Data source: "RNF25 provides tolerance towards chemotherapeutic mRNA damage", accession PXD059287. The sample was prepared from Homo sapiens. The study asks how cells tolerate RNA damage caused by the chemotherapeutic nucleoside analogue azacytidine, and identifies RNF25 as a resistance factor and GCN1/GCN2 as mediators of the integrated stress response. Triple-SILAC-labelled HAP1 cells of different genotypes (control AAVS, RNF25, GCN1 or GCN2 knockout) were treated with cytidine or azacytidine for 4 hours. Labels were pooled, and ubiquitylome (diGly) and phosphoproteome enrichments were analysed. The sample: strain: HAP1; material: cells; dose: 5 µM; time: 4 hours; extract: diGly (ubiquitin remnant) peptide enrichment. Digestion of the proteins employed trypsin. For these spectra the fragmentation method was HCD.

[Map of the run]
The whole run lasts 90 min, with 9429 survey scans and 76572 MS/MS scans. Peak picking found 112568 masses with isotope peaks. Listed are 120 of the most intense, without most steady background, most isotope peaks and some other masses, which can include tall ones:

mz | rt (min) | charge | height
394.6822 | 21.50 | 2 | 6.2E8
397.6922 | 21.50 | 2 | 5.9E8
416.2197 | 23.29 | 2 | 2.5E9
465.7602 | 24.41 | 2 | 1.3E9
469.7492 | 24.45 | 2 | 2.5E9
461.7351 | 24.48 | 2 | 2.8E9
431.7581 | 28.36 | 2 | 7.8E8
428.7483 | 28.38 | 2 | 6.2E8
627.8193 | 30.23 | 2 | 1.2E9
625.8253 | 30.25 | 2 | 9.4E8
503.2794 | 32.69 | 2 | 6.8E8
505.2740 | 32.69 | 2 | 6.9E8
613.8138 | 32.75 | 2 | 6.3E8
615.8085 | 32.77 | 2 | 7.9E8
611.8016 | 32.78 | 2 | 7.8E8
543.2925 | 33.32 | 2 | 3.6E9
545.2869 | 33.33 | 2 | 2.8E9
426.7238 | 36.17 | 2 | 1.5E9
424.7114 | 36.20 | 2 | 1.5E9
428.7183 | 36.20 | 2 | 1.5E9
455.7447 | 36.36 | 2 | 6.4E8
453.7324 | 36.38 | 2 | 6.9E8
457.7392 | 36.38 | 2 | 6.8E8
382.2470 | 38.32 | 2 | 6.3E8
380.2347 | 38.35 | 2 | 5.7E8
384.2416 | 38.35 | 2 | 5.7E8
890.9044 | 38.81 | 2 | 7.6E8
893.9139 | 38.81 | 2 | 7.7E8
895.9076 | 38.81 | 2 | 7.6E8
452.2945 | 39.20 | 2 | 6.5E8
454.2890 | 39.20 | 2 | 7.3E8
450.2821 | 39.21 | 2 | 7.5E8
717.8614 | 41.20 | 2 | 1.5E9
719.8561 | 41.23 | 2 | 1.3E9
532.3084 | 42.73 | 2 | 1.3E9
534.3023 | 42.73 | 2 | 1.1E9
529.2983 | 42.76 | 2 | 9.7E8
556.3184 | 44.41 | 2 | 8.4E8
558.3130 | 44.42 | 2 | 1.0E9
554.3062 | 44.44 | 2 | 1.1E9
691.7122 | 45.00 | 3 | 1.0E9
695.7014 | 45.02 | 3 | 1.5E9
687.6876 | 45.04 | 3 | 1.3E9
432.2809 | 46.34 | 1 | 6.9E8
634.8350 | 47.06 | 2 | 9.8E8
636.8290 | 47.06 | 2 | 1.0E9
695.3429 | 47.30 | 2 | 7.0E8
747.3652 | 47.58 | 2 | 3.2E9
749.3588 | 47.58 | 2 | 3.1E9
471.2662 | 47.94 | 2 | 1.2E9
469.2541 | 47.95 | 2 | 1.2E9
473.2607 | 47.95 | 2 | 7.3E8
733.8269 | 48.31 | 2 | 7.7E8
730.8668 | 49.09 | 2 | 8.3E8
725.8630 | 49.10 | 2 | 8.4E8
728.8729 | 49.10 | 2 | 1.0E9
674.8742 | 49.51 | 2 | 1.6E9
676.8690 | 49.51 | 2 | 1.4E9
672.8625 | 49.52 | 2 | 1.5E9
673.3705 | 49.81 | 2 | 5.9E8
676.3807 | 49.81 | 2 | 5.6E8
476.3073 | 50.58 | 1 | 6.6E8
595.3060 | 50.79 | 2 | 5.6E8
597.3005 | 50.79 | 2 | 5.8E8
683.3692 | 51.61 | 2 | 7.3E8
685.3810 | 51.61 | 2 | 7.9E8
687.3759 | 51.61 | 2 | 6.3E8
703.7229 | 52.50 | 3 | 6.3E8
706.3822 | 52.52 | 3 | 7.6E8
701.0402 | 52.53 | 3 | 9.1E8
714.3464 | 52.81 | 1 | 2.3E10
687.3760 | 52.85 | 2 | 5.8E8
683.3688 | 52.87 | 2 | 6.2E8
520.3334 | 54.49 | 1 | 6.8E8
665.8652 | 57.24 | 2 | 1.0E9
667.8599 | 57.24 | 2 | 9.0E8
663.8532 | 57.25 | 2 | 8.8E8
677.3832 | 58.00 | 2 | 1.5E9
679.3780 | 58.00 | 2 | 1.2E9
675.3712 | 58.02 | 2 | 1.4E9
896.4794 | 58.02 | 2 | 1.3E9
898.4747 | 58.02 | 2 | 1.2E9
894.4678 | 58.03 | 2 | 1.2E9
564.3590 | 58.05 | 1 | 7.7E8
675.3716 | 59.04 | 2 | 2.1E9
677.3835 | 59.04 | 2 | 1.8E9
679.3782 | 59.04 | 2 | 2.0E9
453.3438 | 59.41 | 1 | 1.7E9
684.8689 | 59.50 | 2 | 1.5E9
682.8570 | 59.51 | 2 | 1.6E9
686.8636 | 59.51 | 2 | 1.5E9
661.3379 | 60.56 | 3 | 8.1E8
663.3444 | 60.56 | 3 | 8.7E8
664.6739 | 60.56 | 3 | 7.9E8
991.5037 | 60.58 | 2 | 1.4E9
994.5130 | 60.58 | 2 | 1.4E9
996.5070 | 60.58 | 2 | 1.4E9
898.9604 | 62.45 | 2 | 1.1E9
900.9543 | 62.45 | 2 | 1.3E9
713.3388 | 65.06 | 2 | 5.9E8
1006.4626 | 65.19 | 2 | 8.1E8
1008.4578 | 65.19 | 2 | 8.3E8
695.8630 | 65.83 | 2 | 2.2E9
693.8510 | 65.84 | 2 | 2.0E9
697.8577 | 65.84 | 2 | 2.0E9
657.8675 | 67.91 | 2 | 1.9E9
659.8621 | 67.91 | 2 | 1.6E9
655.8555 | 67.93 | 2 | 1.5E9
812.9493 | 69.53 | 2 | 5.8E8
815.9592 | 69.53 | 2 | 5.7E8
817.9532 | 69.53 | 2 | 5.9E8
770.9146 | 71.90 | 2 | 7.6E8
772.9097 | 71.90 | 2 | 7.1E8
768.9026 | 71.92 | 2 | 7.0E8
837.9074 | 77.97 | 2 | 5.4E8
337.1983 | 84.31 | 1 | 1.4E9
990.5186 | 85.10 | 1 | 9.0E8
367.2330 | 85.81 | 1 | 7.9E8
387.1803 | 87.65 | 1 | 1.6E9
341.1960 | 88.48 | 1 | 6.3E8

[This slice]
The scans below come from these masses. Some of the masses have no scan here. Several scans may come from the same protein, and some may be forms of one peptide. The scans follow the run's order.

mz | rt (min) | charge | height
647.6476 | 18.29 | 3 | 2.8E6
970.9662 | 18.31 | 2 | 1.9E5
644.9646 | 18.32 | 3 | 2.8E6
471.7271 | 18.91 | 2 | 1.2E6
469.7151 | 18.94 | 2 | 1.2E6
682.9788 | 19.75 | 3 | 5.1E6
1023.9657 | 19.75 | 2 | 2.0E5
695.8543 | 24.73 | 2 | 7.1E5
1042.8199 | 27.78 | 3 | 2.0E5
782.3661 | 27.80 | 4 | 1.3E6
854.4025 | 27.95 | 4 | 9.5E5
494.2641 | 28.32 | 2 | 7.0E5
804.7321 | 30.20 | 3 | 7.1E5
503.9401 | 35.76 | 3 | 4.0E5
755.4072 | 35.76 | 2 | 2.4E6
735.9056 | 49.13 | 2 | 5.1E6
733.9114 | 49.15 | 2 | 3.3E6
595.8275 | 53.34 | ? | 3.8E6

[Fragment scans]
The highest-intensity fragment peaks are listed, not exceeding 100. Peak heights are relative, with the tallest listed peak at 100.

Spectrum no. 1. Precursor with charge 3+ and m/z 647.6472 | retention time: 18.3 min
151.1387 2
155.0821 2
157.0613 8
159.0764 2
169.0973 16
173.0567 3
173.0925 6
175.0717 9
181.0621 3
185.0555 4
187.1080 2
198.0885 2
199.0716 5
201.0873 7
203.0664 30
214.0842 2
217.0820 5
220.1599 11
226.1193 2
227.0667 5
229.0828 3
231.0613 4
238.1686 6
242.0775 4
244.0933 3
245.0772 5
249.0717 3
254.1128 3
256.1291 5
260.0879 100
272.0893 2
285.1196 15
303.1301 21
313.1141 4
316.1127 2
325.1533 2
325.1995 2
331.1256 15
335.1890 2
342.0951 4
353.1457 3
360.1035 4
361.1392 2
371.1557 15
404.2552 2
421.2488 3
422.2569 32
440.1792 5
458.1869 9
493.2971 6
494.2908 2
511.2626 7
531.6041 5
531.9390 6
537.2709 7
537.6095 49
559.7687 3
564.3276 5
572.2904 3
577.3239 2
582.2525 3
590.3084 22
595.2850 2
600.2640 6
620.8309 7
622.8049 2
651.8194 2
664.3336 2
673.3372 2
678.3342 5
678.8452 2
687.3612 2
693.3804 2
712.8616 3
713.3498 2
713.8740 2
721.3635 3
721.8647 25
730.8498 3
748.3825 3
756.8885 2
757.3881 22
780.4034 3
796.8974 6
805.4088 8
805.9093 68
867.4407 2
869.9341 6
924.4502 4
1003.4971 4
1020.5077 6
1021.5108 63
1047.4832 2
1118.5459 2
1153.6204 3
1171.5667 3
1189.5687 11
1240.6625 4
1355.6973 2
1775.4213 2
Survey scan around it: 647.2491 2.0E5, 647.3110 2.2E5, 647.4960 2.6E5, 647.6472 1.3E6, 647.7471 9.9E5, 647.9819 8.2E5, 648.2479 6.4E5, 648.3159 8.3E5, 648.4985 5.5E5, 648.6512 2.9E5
Shortlist:
#1 SDGAPASDSK(+4)PGSSEAAPSSK(+4) (very high, 99%)
Protein: Brain acid soluble protein 1 (BASP1, P80723)
Matched peaks: 260.09 (b3), 805.91 (y17++), 1021.51 (y11), 422.26 (y4), 203.07 (b2), 721.86 (y15++), 590.31 (internal PASDSK(+4)), 757.39 (y16++), 303.13 (a4), 169.10 (internal AP), 371.16 (internal PASD), 331.13 (b4), 220.16 (y2-H2O), 175.07 (a2), 458.19 (internal PASDS), 201.09 (internal EA), 511.26 (y11++), 620.83 (y13++), 796.90 (y17-H2O++), 238.17 (y2), 493.30 (y5), 869.93 (y19++), 173.09 (internal EA-CO), 256.13 (internal PAS), 217.08 (internal SE), 199.07 (internal SE-H2O), 564.33 (y6), 1003.50 (y11-H2O), 924.45 (y10), 185.06 (b2-H2O), 242.08 (b3-H2O), 313.11 (b4-H2O), 1240.66 (y13), 712.86 (y15-H2O++), 748.38 (y16-H2O++), 1153.62 (y12), 244.09 (internal DGA), 173.06 (internal DG), 780.40 (y8), 151.14 (y1), 325.20 (y3), 159.08 (internal AS), 155.08 (internal PG), 713.35 (y15-NH3++), 577.32 (y12++), 335.19 (internal DSK(+4)), 867.44 (y9), 693.38 (y7), 1355.70 (y14), 226.12 (internal GAP)

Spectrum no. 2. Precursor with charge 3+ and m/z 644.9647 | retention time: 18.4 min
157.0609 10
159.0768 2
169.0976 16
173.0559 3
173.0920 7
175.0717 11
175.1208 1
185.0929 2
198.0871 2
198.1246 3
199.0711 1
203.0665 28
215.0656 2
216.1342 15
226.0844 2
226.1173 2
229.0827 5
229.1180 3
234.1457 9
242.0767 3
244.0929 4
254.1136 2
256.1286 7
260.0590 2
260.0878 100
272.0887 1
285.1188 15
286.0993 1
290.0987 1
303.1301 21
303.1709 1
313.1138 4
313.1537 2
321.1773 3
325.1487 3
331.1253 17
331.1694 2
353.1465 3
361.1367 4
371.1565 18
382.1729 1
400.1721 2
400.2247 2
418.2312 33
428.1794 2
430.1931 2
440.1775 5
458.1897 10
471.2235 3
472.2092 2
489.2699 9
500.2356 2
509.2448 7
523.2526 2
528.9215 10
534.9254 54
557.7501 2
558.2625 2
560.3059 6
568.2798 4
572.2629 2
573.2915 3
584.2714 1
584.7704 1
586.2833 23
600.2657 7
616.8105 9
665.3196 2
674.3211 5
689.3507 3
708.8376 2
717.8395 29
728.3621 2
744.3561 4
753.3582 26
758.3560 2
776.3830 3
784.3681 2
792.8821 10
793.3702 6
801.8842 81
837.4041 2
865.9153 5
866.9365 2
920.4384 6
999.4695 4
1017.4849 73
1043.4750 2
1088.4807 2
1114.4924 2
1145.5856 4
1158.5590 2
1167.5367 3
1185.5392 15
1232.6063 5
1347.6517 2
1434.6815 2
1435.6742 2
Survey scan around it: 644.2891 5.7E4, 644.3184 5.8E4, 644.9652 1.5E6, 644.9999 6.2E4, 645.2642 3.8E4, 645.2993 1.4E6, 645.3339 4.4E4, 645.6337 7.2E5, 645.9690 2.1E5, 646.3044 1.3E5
Compared with scan 1, this peptide measures about 8.05 Da lighter. Shared peaks include that scan's b2, b3 and b4. Moved by the same mass, divided by the ion's charge: that scan's y12 to 1145.59, y12++ to 573.29, y13 to 1232.61, y13++ to 616.81, y14 to 1347.65.
Shortlist:
#1 SDGAPASDSKPGSSEAAPSSK (very high, 99%)
Protein: Brain acid soluble protein 1 (BASP1, P80723)
Matched peaks: 260.09 (b3), 801.88 (y17++), 1017.48 (y11), 418.23 (y4), 717.84 (y15++), 203.07 (b2), 753.36 (y16++), 586.28 (internal PASDSK), 303.13 (a4), 371.16 (internal PASD), 331.13 (b4), 169.10 (internal AP), 216.13 (y2-H2O), 175.07 (a2), 792.88 (y17-H2O++), 458.19 (internal PASDS), 234.15 (y2), 616.81 (y13++), 489.27 (y5), 256.13 (internal PAS), 509.24 (y11++), 920.44 (y10), 560.31 (y6), 793.37 (y17-NH3++), 865.92 (y19++), 674.32 (y14++), 1232.61 (y13), 313.11 (b4-H2O), 744.36 (y16-H2O++), 999.47 (y11-H2O), 1145.59 (y12), 244.09 (internal DGA), 361.14 (internal ASDS), 573.29 (y12++), 242.08 (b3-H2O), 689.35 (y7), 776.38 (y8), 321.18 (y3), 173.06 (internal DG), 708.84 (y15-H2O++), 226.12 (internal GAP), 400.22 (y4-H2O), 1435.67 (y15 iso1), 159.08 (internal AS), 428.18 (b5), 837.40 (y18++), 500.24 (y11-H2O++), 1434.68 (y15), 665.32 (y14-H2O++), 1347.65 (y14), 185.09 (internal PS), 272.09 (internal SDS-H2O), 290.10 (internal SDS), 303.17 (y3-H2O)

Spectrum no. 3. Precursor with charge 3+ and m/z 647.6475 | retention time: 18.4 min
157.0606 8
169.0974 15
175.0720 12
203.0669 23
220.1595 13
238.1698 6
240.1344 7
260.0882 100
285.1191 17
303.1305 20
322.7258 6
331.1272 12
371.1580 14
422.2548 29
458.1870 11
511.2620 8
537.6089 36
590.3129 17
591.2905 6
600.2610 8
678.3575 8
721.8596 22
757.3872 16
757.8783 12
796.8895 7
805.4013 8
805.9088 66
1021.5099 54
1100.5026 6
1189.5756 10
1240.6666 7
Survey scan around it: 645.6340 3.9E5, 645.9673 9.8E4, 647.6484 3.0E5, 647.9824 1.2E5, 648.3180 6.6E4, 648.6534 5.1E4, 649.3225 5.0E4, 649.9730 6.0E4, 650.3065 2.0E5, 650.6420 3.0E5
The same precursor as scan 1 and at about the same time. Recurring here: that scan's y2, y4, y11, y11++, y13, y15++, y16++ and y17++.
Shortlist:
#1 SDGAPASDSK(+4)PGSSEAAPSSK(+4) (very high, 99%)
Protein: Brain acid soluble protein 1 (BASP1, P80723)
Matched peaks: 260.09 (b3), 805.91 (y17++), 1021.51 (y11), 422.25 (y4), 203.07 (b2), 721.86 (y15++), 303.13 (a4), 590.31 (internal PASDSK(+4)), 757.39 (y16++), 169.10 (internal AP), 371.16 (internal PASD), 220.16 (y2-H2O), 175.07 (a2), 331.13 (b4), 458.19 (internal PASDS), 511.26 (y11++), 678.36 (y14++), 1240.67 (y13), 240.13 (internal APA), 238.17 (y2)

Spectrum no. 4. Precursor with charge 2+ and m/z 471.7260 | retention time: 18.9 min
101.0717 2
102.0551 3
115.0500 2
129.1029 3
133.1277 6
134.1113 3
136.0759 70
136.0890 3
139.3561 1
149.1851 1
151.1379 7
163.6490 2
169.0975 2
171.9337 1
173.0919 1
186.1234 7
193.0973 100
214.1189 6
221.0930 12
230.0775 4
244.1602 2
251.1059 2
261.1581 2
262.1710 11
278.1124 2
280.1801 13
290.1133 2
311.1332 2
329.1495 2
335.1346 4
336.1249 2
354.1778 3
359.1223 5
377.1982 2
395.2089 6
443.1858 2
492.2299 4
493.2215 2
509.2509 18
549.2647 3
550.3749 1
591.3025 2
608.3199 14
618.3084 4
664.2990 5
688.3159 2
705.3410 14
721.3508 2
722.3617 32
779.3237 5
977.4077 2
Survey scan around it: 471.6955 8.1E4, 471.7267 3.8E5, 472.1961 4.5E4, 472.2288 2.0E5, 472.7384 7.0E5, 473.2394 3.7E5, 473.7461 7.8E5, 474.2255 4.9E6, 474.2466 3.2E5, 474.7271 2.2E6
Shortlist:
#1 GYNVNDEK(+4) (very high, 99%)
Protein: Brain acid soluble protein 1 (BASP1, P80723)
Matched peaks: 193.10 (a2), 136.08 (imm(Y)), 722.36 (y6), 509.25 (y4), 608.32 (y5), 705.34 (y6-NH3), 280.18 (y2), 221.09 (b2), 262.17 (y2-H2O), 151.14 (y1), 186.12 (internal NV-CO), 214.12 (internal NV), 395.21 (y3), 133.13 (y1-H2O), 359.12 (internal NDE), 492.23 (y4-NH3), 230.08 (internal ND), 335.13 (b3), 134.11 (y1-NH3), 102.06 (imm(E)), 278.11 (internal YN), 443.19 (internal NVND), 377.20 (y3-H2O)

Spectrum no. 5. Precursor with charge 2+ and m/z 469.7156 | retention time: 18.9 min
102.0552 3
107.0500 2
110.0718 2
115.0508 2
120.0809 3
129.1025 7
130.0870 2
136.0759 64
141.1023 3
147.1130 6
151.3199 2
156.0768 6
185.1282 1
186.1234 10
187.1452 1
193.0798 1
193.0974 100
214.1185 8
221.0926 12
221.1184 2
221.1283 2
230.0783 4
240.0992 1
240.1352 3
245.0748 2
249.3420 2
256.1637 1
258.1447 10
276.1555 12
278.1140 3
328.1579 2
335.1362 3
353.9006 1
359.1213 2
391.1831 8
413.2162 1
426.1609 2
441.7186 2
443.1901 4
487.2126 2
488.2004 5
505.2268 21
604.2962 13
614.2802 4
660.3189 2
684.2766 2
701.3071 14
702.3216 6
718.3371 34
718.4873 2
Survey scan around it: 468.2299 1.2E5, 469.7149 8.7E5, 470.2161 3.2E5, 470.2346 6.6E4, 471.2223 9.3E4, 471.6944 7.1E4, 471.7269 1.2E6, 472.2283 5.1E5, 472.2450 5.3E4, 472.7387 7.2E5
Against scan 4, this peptide measures about 4.02 Da lighter. Recurring here: scan 4's b2 and b3. Moved by the same mass: scan 4's y1 to 147.11, y2 to 276.16, y3 to 391.18, y4 to 505.23, y5 to 604.30.
Shortlist:
#1 GYNVNDEK (very high, 99%)
Protein: Brain acid soluble protein 1 (BASP1, P80723)
Matched peaks: 193.10 (a2), 136.08 (imm(Y)), 718.34 (y6), 505.23 (y4), 701.31 (y6-NH3), 604.30 (y5), 221.09 (b2), 276.16 (y2), 186.12 (internal NV-CO), 258.14 (y2-H2O), 391.18 (y3), 214.12 (internal NV), 129.10 (y1-H2O), 147.11 (y1), 488.20 (y4-NH3), 230.08 (internal ND), 443.19 (internal NVND), 335.14 (b3), 102.06 (imm(E)), 278.11 (internal YN), 130.09 (y1-NH3), 359.12 (internal NDE), 487.21 (y4-H2O)

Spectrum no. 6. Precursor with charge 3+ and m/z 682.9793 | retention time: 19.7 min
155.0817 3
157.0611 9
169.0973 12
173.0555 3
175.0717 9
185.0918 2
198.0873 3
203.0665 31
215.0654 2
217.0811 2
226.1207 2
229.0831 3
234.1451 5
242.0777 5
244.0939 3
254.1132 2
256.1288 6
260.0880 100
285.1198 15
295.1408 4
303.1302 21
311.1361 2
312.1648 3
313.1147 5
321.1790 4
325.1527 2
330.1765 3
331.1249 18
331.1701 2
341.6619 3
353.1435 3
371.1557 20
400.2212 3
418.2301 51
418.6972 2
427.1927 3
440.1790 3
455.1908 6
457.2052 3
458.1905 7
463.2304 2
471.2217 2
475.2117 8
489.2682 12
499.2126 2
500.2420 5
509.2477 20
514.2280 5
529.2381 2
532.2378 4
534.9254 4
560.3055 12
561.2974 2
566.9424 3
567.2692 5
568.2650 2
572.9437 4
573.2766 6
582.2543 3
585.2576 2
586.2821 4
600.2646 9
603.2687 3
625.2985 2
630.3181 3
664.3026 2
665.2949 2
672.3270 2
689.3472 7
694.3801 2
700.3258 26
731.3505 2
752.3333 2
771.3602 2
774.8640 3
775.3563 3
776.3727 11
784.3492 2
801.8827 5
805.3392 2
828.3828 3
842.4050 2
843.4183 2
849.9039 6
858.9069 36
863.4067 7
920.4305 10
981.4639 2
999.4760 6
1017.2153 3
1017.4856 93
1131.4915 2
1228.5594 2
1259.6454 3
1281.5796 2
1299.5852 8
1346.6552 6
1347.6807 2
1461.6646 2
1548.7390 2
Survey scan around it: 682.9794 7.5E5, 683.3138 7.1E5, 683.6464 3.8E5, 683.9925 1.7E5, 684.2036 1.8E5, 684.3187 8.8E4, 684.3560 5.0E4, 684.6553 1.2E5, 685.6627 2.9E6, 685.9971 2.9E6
Compared with scan 2, this peptide measures about 114.04 Da heavier. The peaks in common include scan 2's y4, y5, y6, y7, y8, y10, y11 and y11++. Moved by the same mass, divided by the ion's charge: that scan's y12++ to 630.32, y13 to 1346.66, y14 to 1461.66, y14++ to 731.35, y15++ to 774.86.
Shortlist:
#1 SDGAPASDSK(gg)PGSSEAAPSSK (very high, 99%)
Protein: Brain acid soluble protein 1 (BASP1, P80723)
Matched peaks: 260.09 (b3), 1017.49 (y11), 418.23 (y4), 858.91 (y17++), 203.07 (b2), 700.33 (internal PASDSK(gg)), 303.13 (a4), 371.16 (internal PASD), 509.25 (y11++), 331.12 (b4), 169.10 (internal AP), 489.27 (y5), 560.31 (y6), 776.37 (y8), 920.43 (y10), 175.07 (a2), 689.35 (y7), 863.41 (y9), 458.19 (internal PASDS), 849.90 (y17-H2O++), 256.13 (internal PAS), 999.48 (y11-H2O), 1346.66 (y13), 234.15 (y2), 242.08 (b3-H2O), 313.11 (b4-H2O), 500.24 (y11-H2O++), 321.18 (y3), 532.24 (internal SDSK(gg)), 774.86 (y15++), 173.06 (internal DG), 400.22 (y4-H2O), 330.18 (internal SK(gg)), 630.32 (y12++), 244.09 (internal DGA), 312.16 (internal SK(gg)-H2O), 155.08 (internal PG), 471.22 (a6), 185.09 (internal PS), 1461.66 (y14), 731.35 (y14++), 672.33 (y7-NH3), 499.21 (b6), 217.08 (internal SE), 226.12 (internal GAP)

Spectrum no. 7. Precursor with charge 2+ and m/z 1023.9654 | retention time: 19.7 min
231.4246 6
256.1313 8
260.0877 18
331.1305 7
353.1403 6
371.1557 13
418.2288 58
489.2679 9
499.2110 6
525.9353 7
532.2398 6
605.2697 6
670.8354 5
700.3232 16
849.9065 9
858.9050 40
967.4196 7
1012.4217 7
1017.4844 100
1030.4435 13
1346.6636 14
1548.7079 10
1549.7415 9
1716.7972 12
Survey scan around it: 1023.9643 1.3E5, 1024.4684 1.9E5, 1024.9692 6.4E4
The same neutral mass as scan 6, in a different charge state and at about the same time. The peaks in common include that scan's b3, b4, b6, y4, y5, y11, y13 and y17++.
Shortlist:
#1 SDGAPASDSK(gg)PGSSEAAPSSK (high, 90%)
Protein: Brain acid soluble protein 1 (BASP1, P80723)
Matched peaks: 1017.48 (y11), 418.23 (y4), 858.91 (y17++), 260.09 (b3), 700.32 (internal PASDSK(gg)), 1346.66 (y13), 1030.44 (b10), 371.16 (internal PASD), 1716.80 (y17), 1548.71 (y15), 849.91 (y17-H2O++), 489.27 (y5), 256.13 (internal PAS), 1012.42 (b10-H2O), 331.13 (b4), 499.21 (b6), 532.24 (internal SDSK(gg))

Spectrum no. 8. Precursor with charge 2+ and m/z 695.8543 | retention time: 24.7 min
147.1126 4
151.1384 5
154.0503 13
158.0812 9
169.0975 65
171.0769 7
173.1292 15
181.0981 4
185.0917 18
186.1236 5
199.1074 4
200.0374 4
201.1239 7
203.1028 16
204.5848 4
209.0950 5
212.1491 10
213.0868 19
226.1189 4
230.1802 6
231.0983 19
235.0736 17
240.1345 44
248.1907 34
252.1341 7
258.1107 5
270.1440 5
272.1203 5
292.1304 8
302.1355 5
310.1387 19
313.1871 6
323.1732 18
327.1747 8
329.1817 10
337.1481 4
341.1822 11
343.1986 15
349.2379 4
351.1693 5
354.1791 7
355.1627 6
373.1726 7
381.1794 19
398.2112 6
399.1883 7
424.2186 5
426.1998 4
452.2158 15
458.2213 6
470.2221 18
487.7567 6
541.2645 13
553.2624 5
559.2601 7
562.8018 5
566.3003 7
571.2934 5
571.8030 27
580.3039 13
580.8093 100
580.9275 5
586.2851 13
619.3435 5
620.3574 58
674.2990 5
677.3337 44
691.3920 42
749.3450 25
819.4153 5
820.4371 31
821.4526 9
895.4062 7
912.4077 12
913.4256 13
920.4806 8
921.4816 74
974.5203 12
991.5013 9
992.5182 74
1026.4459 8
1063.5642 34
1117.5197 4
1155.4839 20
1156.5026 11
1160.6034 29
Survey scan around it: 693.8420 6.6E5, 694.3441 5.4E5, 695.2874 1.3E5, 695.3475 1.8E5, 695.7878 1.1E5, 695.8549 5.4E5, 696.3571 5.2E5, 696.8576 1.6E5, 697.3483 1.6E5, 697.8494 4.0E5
Shortlist:
#1 ETPAATEAPSSTPK(+4) (very high, 99%)
Protein: Brain acid soluble protein 1 (BASP1, P80723)
Matched peaks: 580.81 (y12++), 992.52 (y10), 921.48 (y9), 169.10 (internal PA), 620.36 (y6), 240.13 (internal PAA), 691.39 (y7), 248.19 (y2), 1063.56 (y11), 820.44 (y8), 1160.60 (y12), 571.80 (y12-H2O++), 310.14 (b3-H2O), 381.18 (b4-H2O), 213.09 (b2-H2O), 231.10 (b2), 185.09 (internal PS), 470.22 (b5), 203.10 (a2), 452.22 (b5-H2O), 541.26 (internal PAATEA), 974.52 (y10-H2O), 341.18 (internal TPAA), 252.13 (internal TPA-H2O), 399.19 (b4), 373.17 (internal AATE), 230.18 (y2-H2O), 487.76 (y10-H2O++), 302.14 (internal ATE), 270.14 (internal TPA), 151.14 (y1), 553.26 (b6-H2O), 199.11 (internal TP), 349.24 (y3), 181.10 (internal TP-H2O)

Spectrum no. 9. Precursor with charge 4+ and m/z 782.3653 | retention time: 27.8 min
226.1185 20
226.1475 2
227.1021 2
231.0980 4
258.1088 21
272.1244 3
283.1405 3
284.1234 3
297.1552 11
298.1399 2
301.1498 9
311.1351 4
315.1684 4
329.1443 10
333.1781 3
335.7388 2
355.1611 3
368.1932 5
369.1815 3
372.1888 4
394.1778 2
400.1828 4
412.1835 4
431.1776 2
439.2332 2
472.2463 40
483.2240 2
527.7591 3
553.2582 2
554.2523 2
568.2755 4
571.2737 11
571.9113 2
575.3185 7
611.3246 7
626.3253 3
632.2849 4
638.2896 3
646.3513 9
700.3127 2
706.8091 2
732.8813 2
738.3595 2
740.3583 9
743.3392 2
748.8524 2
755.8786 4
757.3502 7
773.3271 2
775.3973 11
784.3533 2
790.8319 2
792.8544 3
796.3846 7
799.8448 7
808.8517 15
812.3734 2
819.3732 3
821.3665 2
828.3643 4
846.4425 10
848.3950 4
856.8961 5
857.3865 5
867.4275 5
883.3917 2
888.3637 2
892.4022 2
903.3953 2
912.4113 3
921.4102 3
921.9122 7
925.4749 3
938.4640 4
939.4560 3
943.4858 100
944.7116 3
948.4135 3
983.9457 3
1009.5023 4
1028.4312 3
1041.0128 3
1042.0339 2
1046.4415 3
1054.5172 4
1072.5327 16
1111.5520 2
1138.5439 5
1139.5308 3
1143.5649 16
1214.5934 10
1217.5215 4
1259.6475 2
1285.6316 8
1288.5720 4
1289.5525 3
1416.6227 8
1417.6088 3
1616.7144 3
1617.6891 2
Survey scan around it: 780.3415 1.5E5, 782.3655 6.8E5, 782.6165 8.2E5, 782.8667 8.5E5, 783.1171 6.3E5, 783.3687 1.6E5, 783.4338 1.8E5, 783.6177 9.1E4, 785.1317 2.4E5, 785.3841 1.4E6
Shortlist:
#1 AEGAATEEEGTPKESEPQAAAEPAEAK(gg)EGK (very high, 99%)
Protein: Brain acid soluble protein 1 (BASP1, P80723)
Matched peaks: 943.49 (y8), 472.25 (y8++), 258.11 (b3), 226.12 (internal PQ), 1143.56 (y10), 1072.53 (y9), 808.85 (b16++), 297.16 (internal PQA), 571.27 (internal PKESE), 775.40 (y6), 329.14 (b4), 1214.59 (y11), 846.44 (y7), 646.35 (y5), 301.15 (a4), 740.36 (internal PAEAK(gg)E), 1285.63 (y12), 575.32 (y4), 799.84 (b16-H2O++), 921.91 (b18++ iso1), 857.39 (b17++), 368.19 (internal PQAA), 755.88 (y14++), 372.19 (a5), 400.18 (b5), 311.14 (b4-H2O), 1054.52 (y9-H2O), 568.28 (internal PQAAAE), 231.10 (internal TE), 315.17 (y8+++), 925.47 (y8-H2O), 921.41 (b18++), 1616.71 (b16), 1046.44 (b11), 948.41 (b19-NH3++), 272.12 (internal AAE), 912.41 (b18-H2O++), 333.18 (y3), 527.76 (y9-H2O++), 1041.01 (y19++), 983.95 (b20-NH3++), 1028.43 (b11-H2O), 355.16 (internal EPQ), 1111.55 (y21-NH3++), 439.23 (internal PQAAA), 227.10 (internal EP), 298.14 (internal AEP), 888.36 (b9), 483.22 (b6-H2O), 431.18 (internal ATEE)

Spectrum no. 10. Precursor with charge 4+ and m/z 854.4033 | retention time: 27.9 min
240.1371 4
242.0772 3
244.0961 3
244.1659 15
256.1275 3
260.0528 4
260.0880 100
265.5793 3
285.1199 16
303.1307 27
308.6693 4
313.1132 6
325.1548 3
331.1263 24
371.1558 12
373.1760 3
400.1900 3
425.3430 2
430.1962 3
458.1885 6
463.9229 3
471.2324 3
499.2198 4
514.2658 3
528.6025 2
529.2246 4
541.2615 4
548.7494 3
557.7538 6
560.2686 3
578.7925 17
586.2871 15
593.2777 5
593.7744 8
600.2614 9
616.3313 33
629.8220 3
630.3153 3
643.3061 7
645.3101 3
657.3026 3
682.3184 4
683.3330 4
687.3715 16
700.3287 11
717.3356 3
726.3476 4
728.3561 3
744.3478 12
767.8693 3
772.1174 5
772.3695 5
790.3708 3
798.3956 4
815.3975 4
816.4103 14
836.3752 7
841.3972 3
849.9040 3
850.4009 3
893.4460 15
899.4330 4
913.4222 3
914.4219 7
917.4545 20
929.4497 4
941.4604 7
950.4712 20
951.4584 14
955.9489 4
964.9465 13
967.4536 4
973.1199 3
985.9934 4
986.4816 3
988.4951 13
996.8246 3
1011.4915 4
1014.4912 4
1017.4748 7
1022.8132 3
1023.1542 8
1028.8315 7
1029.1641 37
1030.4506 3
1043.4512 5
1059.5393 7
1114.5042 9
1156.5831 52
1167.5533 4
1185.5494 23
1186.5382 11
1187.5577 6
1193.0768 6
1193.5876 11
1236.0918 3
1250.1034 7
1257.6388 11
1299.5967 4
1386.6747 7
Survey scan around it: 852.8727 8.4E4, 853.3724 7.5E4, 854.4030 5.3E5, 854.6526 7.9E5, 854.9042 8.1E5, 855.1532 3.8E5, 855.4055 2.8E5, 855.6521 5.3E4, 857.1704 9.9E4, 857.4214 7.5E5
Compared with scan 7, this peptide measures about 1367.67 Da heavier. The peaks in common include that scan's b3, b4, b6 and b10.
Shortlist:
#1 SDGAPASDSK(gg)PGSSEAAPSSKETPAATEAPSSTPK (high, 85%)
#2 SDGAPASDSKPGSSEAAPSSK(gg)ETPAATEAPSSTPK (very low, 5%)
Protein: Brain acid soluble protein 1 (BASP1, P80723)
Matched peaks, taking the likeliest candidate: 260.09 (b3), 1156.58 (y12), 616.33 (y6), 303.13 (a4), 331.13 (b4), 917.45 (y9), 578.79 (y12++), 687.37 (y7), 893.45 (y18++), 244.17 (y2), 816.41 (y8), 988.50 (y10), 371.16 (internal PASD), 1193.59 (y25++ iso1), 1257.64 (y13), 700.33 (internal PASDSK(gg)), 1028.83 (y31+++), 1386.67 (y14), 1059.54 (y11), 1193.08 (y25++), 458.19 (internal PASDS), 313.11 (b4-H2O), 308.67 (y6++), 541.26 (internal PAATEA), 499.22 (b6), 798.40 (y8-H2O), 899.43 (y9-H2O), 529.22 (internal PGSSEA), 1030.45 (b10), 256.13 (internal PAS), 242.08 (b3-H2O), 849.90 (p-H2O++++), 400.19 (y8-NH3++)

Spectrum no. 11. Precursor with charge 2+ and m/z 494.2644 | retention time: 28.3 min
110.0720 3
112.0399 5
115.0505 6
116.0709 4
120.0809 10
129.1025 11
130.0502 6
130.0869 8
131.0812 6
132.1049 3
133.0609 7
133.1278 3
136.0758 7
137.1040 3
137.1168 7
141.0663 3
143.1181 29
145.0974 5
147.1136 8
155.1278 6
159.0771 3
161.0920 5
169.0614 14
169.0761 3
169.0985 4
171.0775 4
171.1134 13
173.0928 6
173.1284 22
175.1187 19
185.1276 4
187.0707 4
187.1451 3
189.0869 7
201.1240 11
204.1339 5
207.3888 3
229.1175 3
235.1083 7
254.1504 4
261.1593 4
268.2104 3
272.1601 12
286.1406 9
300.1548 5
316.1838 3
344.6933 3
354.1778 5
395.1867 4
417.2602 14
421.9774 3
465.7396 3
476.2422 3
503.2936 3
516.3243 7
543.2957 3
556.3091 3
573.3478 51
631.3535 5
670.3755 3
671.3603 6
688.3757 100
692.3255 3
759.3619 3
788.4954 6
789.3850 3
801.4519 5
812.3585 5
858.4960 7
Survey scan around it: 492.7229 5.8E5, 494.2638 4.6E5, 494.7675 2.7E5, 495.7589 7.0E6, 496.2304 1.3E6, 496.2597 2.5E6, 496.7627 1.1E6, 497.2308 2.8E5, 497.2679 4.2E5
Shortlist:
#1 (ac)-SGLDGVK(gg)R (very high, 99%)
Protein: Testis-specific Y-encoded-like protein 1 (TSPYL1, Q9H0U9)
Matched peaks: 688.38 (y5), 573.35 (y4), 143.12 (internal GL-CO), 175.12 (y1), 169.06 (b2-H2O), 417.26 (y2), 171.11 (internal GL), 272.16 (a3), 201.12 (internal LD-CO), 286.14 (internal GLD), 516.32 (y3), 858.50 (y7), 130.05 (b1), 671.36 (y5-NH3), 300.15 (b3), 801.45 (y6), 187.07 (b2), 670.38 (y5-H2O), 159.08 (a2), 344.69 (y5++), 556.31 (y4-NH3), 229.12 (internal LD)

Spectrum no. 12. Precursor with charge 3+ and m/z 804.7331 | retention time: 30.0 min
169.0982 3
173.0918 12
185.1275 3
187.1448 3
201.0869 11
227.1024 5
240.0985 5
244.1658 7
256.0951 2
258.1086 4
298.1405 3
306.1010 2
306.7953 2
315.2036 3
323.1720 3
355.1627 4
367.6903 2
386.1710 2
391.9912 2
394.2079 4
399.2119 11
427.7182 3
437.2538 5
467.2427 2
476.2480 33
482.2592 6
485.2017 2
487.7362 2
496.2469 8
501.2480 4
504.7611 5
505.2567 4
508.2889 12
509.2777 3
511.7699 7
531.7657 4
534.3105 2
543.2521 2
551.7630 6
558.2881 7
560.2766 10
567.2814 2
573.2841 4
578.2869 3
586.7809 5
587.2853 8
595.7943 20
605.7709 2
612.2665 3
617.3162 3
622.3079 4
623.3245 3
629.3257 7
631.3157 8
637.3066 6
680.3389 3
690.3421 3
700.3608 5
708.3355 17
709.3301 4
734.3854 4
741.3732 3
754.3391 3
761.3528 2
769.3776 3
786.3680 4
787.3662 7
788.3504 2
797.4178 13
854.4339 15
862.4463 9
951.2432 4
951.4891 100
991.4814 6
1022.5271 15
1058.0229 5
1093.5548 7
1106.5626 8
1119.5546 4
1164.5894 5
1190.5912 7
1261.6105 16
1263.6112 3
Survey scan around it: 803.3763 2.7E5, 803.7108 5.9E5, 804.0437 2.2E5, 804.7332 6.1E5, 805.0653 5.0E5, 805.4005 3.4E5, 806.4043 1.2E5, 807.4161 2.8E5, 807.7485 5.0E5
Shortlist:
#1 AEPPK(gg)APEQEQAAPGPAAGGEAPK (very high, 99%)
Protein: Brain acid soluble protein 1 (BASP1, P80723)
Matched peaks: 951.49 (y11), 476.25 (y11++), 854.43 (y10), 1022.53 (y12), 797.42 (y9), 173.09 (a2), 508.29 (internal PPK(gg)A), 399.21 (y9++), 201.09 (b2), 1106.56 (y22++), 587.29 (b10-H2O++), 558.29 (y6), 1093.55 (y13), 244.17 (y2), 511.77 (y12++), 629.33 (y7), 437.25 (internal PPK(gg)), 227.10 (internal EP), 240.10 (internal EQ-H2O), 1058.02 (y21++), 700.36 (y8), 394.21 (b7-H2O++), 531.77 (b9++), 355.16 (internal PEQ), 258.11 (internal EQ), 734.39 (internal PPK(gg)APE), 612.27 (internal PEQEQ), 169.10 (internal AP), 315.20 (y3), 323.17 (internal APGP), 427.72 (y10++), 298.14 (b3), 467.24 (y11-H2O++)

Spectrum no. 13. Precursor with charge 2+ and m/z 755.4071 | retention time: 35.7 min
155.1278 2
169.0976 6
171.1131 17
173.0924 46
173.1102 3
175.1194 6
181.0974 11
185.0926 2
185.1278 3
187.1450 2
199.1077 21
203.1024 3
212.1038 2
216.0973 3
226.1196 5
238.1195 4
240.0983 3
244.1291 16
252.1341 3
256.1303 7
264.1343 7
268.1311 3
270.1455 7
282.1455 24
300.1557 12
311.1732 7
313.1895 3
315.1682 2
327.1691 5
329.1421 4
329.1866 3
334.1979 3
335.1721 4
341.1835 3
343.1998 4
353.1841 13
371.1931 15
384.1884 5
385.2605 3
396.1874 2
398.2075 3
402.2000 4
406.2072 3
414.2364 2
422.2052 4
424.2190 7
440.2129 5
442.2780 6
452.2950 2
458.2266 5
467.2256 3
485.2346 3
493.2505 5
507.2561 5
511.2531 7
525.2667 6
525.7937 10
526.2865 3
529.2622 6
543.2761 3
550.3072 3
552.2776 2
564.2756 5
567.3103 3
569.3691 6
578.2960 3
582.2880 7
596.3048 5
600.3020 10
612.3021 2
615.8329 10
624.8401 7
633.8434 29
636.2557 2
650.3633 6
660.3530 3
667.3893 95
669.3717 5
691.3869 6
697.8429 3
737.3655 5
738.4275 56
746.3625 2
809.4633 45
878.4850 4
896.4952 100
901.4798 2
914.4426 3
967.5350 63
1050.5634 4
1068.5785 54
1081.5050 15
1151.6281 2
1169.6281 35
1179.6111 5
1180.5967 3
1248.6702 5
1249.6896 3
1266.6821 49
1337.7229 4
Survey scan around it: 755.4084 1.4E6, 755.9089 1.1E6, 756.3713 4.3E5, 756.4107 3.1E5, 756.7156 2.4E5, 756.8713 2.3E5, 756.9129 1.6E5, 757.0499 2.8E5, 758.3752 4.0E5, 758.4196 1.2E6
Shortlist:
#1 TAAPTTASAAPQGPLR (very high, 99%)
Protein: E1A-binding protein p400 (EP400, Q96L91)
Matched peaks: 896.50 (y9), 667.39 (y6), 967.54 (y10), 738.43 (y7), 1068.58 (y11), 1266.68 (y13), 173.09 (b2), 809.46 (y8), 1169.63 (y12), 633.84 (y13++), 282.15 (internal PTT-H2O), 199.11 (internal PT), 171.11 (internal PT-CO), 244.13 (b3), 371.19 (internal APTT), 300.16 (internal PTT), 181.10 (internal PT-H2O), 525.79 (y11-H2O++), 624.84 (y13-H2O++), 270.15 (internal APT), 424.22 (b5-H2O), 525.27 (b6-H2O), 175.12 (y1), 169.10 (internal AP), 529.26 (internal PTTASA), 442.28 (y4), 650.36 (y6-NH3), 458.23 (internal PTTAS), 327.17 (internal SAAP), 1248.67 (y13-H2O), 596.30 (b7-H2O), 226.12 (b3-H2O), 1050.56 (y11-H2O), 1337.72 (y14), 878.49 (y9-H2O), 526.29 (y11-NH3++), 341.18 (b4), 385.26 (y3), 252.13 (internal APT-H2O), 543.28 (b6), 203.10 (internal TT), 313.19 (a4), 660.35 (y14-H2O++), 1151.63 (y12-H2O), 185.09 (internal TT-H2O)

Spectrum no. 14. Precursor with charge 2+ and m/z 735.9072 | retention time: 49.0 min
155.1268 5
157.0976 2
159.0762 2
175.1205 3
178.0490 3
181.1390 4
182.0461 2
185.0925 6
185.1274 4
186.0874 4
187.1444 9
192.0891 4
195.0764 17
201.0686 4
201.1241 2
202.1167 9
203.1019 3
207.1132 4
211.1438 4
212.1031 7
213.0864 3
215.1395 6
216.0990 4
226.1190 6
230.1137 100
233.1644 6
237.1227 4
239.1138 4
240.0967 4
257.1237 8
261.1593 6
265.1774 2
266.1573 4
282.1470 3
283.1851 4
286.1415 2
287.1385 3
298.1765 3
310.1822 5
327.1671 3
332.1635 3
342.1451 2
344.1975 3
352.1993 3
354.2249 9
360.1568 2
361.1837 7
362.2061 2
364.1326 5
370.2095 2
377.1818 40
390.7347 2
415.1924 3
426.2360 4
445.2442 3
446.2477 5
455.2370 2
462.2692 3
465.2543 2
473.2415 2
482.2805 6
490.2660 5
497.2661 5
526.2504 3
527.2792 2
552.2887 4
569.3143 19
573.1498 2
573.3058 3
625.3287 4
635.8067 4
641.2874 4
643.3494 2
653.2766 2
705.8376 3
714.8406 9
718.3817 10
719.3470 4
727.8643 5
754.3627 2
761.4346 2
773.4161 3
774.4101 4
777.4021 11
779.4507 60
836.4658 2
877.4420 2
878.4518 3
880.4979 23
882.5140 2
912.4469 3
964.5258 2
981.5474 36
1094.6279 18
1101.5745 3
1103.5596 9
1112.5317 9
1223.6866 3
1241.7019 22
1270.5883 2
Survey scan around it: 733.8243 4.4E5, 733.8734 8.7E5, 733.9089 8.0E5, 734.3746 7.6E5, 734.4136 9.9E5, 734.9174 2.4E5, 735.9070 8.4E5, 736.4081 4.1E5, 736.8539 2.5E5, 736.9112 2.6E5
Shortlist:
#1 TQFLTTPISQAQK(+8) (very high, 99%)
Protein: E1A-binding protein p400 (EP400, Q96L91)
Matched peaks: 230.11 (b2), 779.45 (y7), 377.18 (b3), 981.55 (y9), 880.50 (y8), 1241.70 (y11), 569.31 (y5), 1094.63 (y10), 187.14 (internal LT-CO), 202.12 (a2), 354.22 (y3), 212.10 (b2-H2O), 215.14 (internal LT), 233.16 (internal FL-CO), 261.16 (internal FL), 482.28 (y4), 185.09 (internal TT-H2O), 155.13 (y1), 490.27 (b4), 625.33 (internal PISQAQ), 552.29 (y5-NH3), 426.24 (internal PISQ), 266.16 (y2-NH3), 283.19 (y2), 211.14 (internal PI), 216.10 (internal SQ), 213.09 (b2-NH3), 298.18 (internal PIS), 344.20 (internal FLT-H2O), 203.10 (internal TT), 1223.69 (y11-H2O), 415.19 (internal SQAQ), 462.27 (a4), 573.31 (b5-H2O), 465.25 (y4-NH3), 964.53 (y9-NH3), 360.16 (b3-NH3), 761.43 (y7-H2O), 265.18 (y2-H2O), 362.21 (internal FLT), 473.24 (b4-NH3), 201.12 (internal IS)

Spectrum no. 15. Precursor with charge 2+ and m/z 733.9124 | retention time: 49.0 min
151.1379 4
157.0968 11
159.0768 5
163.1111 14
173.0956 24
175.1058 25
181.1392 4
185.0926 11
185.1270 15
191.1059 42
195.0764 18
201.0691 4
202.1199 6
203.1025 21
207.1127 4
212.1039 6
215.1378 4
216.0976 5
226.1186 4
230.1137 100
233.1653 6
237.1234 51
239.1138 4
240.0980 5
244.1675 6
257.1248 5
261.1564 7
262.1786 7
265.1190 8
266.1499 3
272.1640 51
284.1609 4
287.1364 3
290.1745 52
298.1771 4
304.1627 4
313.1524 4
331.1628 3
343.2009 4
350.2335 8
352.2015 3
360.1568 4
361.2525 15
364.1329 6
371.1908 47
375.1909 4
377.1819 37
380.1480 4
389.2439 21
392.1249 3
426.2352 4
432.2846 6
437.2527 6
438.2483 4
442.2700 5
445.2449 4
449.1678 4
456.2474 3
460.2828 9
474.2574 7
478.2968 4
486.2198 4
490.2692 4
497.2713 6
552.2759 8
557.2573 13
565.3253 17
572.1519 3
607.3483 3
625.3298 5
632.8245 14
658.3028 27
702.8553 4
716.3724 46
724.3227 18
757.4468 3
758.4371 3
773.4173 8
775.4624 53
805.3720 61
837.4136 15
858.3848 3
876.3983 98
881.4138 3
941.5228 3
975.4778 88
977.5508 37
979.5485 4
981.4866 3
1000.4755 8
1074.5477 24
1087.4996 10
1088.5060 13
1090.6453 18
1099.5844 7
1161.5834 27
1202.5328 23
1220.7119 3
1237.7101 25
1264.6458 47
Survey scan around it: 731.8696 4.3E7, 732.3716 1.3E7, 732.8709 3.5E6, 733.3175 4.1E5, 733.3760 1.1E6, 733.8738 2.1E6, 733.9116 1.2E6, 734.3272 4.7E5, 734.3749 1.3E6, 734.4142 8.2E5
Against scan 14, this peptide measures about 3.99 Da lighter. Recurring here: scan 14's b2, b3 and b4. Shifted by that mass: scan 14's y1 to 151.14, y3 to 350.23, y4 to 478.30, y5 to 565.33, y7 to 775.46.
Shortlist:
#1 TQFLTTPISQAQK(+4) (very high, 99%)
Protein: E1A-binding protein p400 (EP400, Q96L91)
Matched peaks: 230.11 (b2), 775.46 (y7), 977.55 (y9), 377.18 (b3), 1237.71 (y11), 1090.65 (y10), 565.33 (y5), 460.28 (y4-H2O), 350.23 (y3), 1099.58 (b10-H2O), 212.10 (b2-H2O), 202.12 (a2), 497.27 (internal PISQA), 625.33 (internal PISQAQ), 151.14 (y1), 298.18 (internal PIS), 360.16 (b3-NH3), 490.27 (b4), 478.30 (y4), 426.24 (internal PISQ), 287.14 (internal SQA), 757.45 (y7-H2O), 758.44 (y7-NH3)

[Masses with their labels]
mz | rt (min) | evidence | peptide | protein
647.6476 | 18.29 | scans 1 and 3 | SDGAPASDSK(+4)PGSSEAAPSSK(+4) | BASP1
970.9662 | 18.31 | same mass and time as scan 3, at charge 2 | SDGAPASDSK(+4)PGSSEAAPSSK(+4) | BASP1
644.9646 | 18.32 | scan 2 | SDGAPASDSKPGSSEAAPSSK | BASP1
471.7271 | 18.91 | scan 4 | GYNVNDEK(+4) | BASP1
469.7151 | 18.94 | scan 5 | GYNVNDEK | BASP1
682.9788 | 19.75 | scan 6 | SDGAPASDSK(gg)PGSSEAAPSSK | BASP1
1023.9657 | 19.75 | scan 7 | SDGAPASDSK(gg)PGSSEAAPSSK | BASP1
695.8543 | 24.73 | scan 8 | ETPAATEAPSSTPK(+4) | BASP1
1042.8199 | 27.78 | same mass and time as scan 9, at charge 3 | AEGAATEEEGTPKESEPQAAAEPAEAK(gg)EGK | BASP1
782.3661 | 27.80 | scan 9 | AEGAATEEEGTPKESEPQAAAEPAEAK(gg)EGK | BASP1
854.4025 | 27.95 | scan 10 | SDGAPASDSK(gg)PGSSEAAPSSKETPAATEAPSSTPK (site uncertain) | BASP1
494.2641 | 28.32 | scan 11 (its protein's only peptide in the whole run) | (ac)-SGLDGVK(gg)R | TSPYL1 (rests on one peptide)
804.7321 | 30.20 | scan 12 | AEPPK(gg)APEQEQAAPGPAAGGEAPK | BASP1
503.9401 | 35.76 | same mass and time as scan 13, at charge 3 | TAAPTTASAAPQGPLR | EP400
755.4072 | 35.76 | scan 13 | TAAPTTASAAPQGPLR | EP400
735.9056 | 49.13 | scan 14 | TQFLTTPISQAQK(+8) | EP400
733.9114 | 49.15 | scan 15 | TQFLTTPISQAQK(+4) | EP400
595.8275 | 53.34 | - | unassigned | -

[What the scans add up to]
- Scans 1, 2, 3, 4, 5, 6, 7, 8, 9, 10 and 12: 6 peptides of Brain acid soluble protein 1 (BASP1, P80723). These scans cover residues 11-18, 26-55, 98-121 and 164-198 of its 227 residues.
- Scans 13, 14 and 15: 2 peptides of E1A-binding protein p400 (EP400, Q96L91). These scans cover residues 1488-1503 and 3019-3031 of its 3159 residues.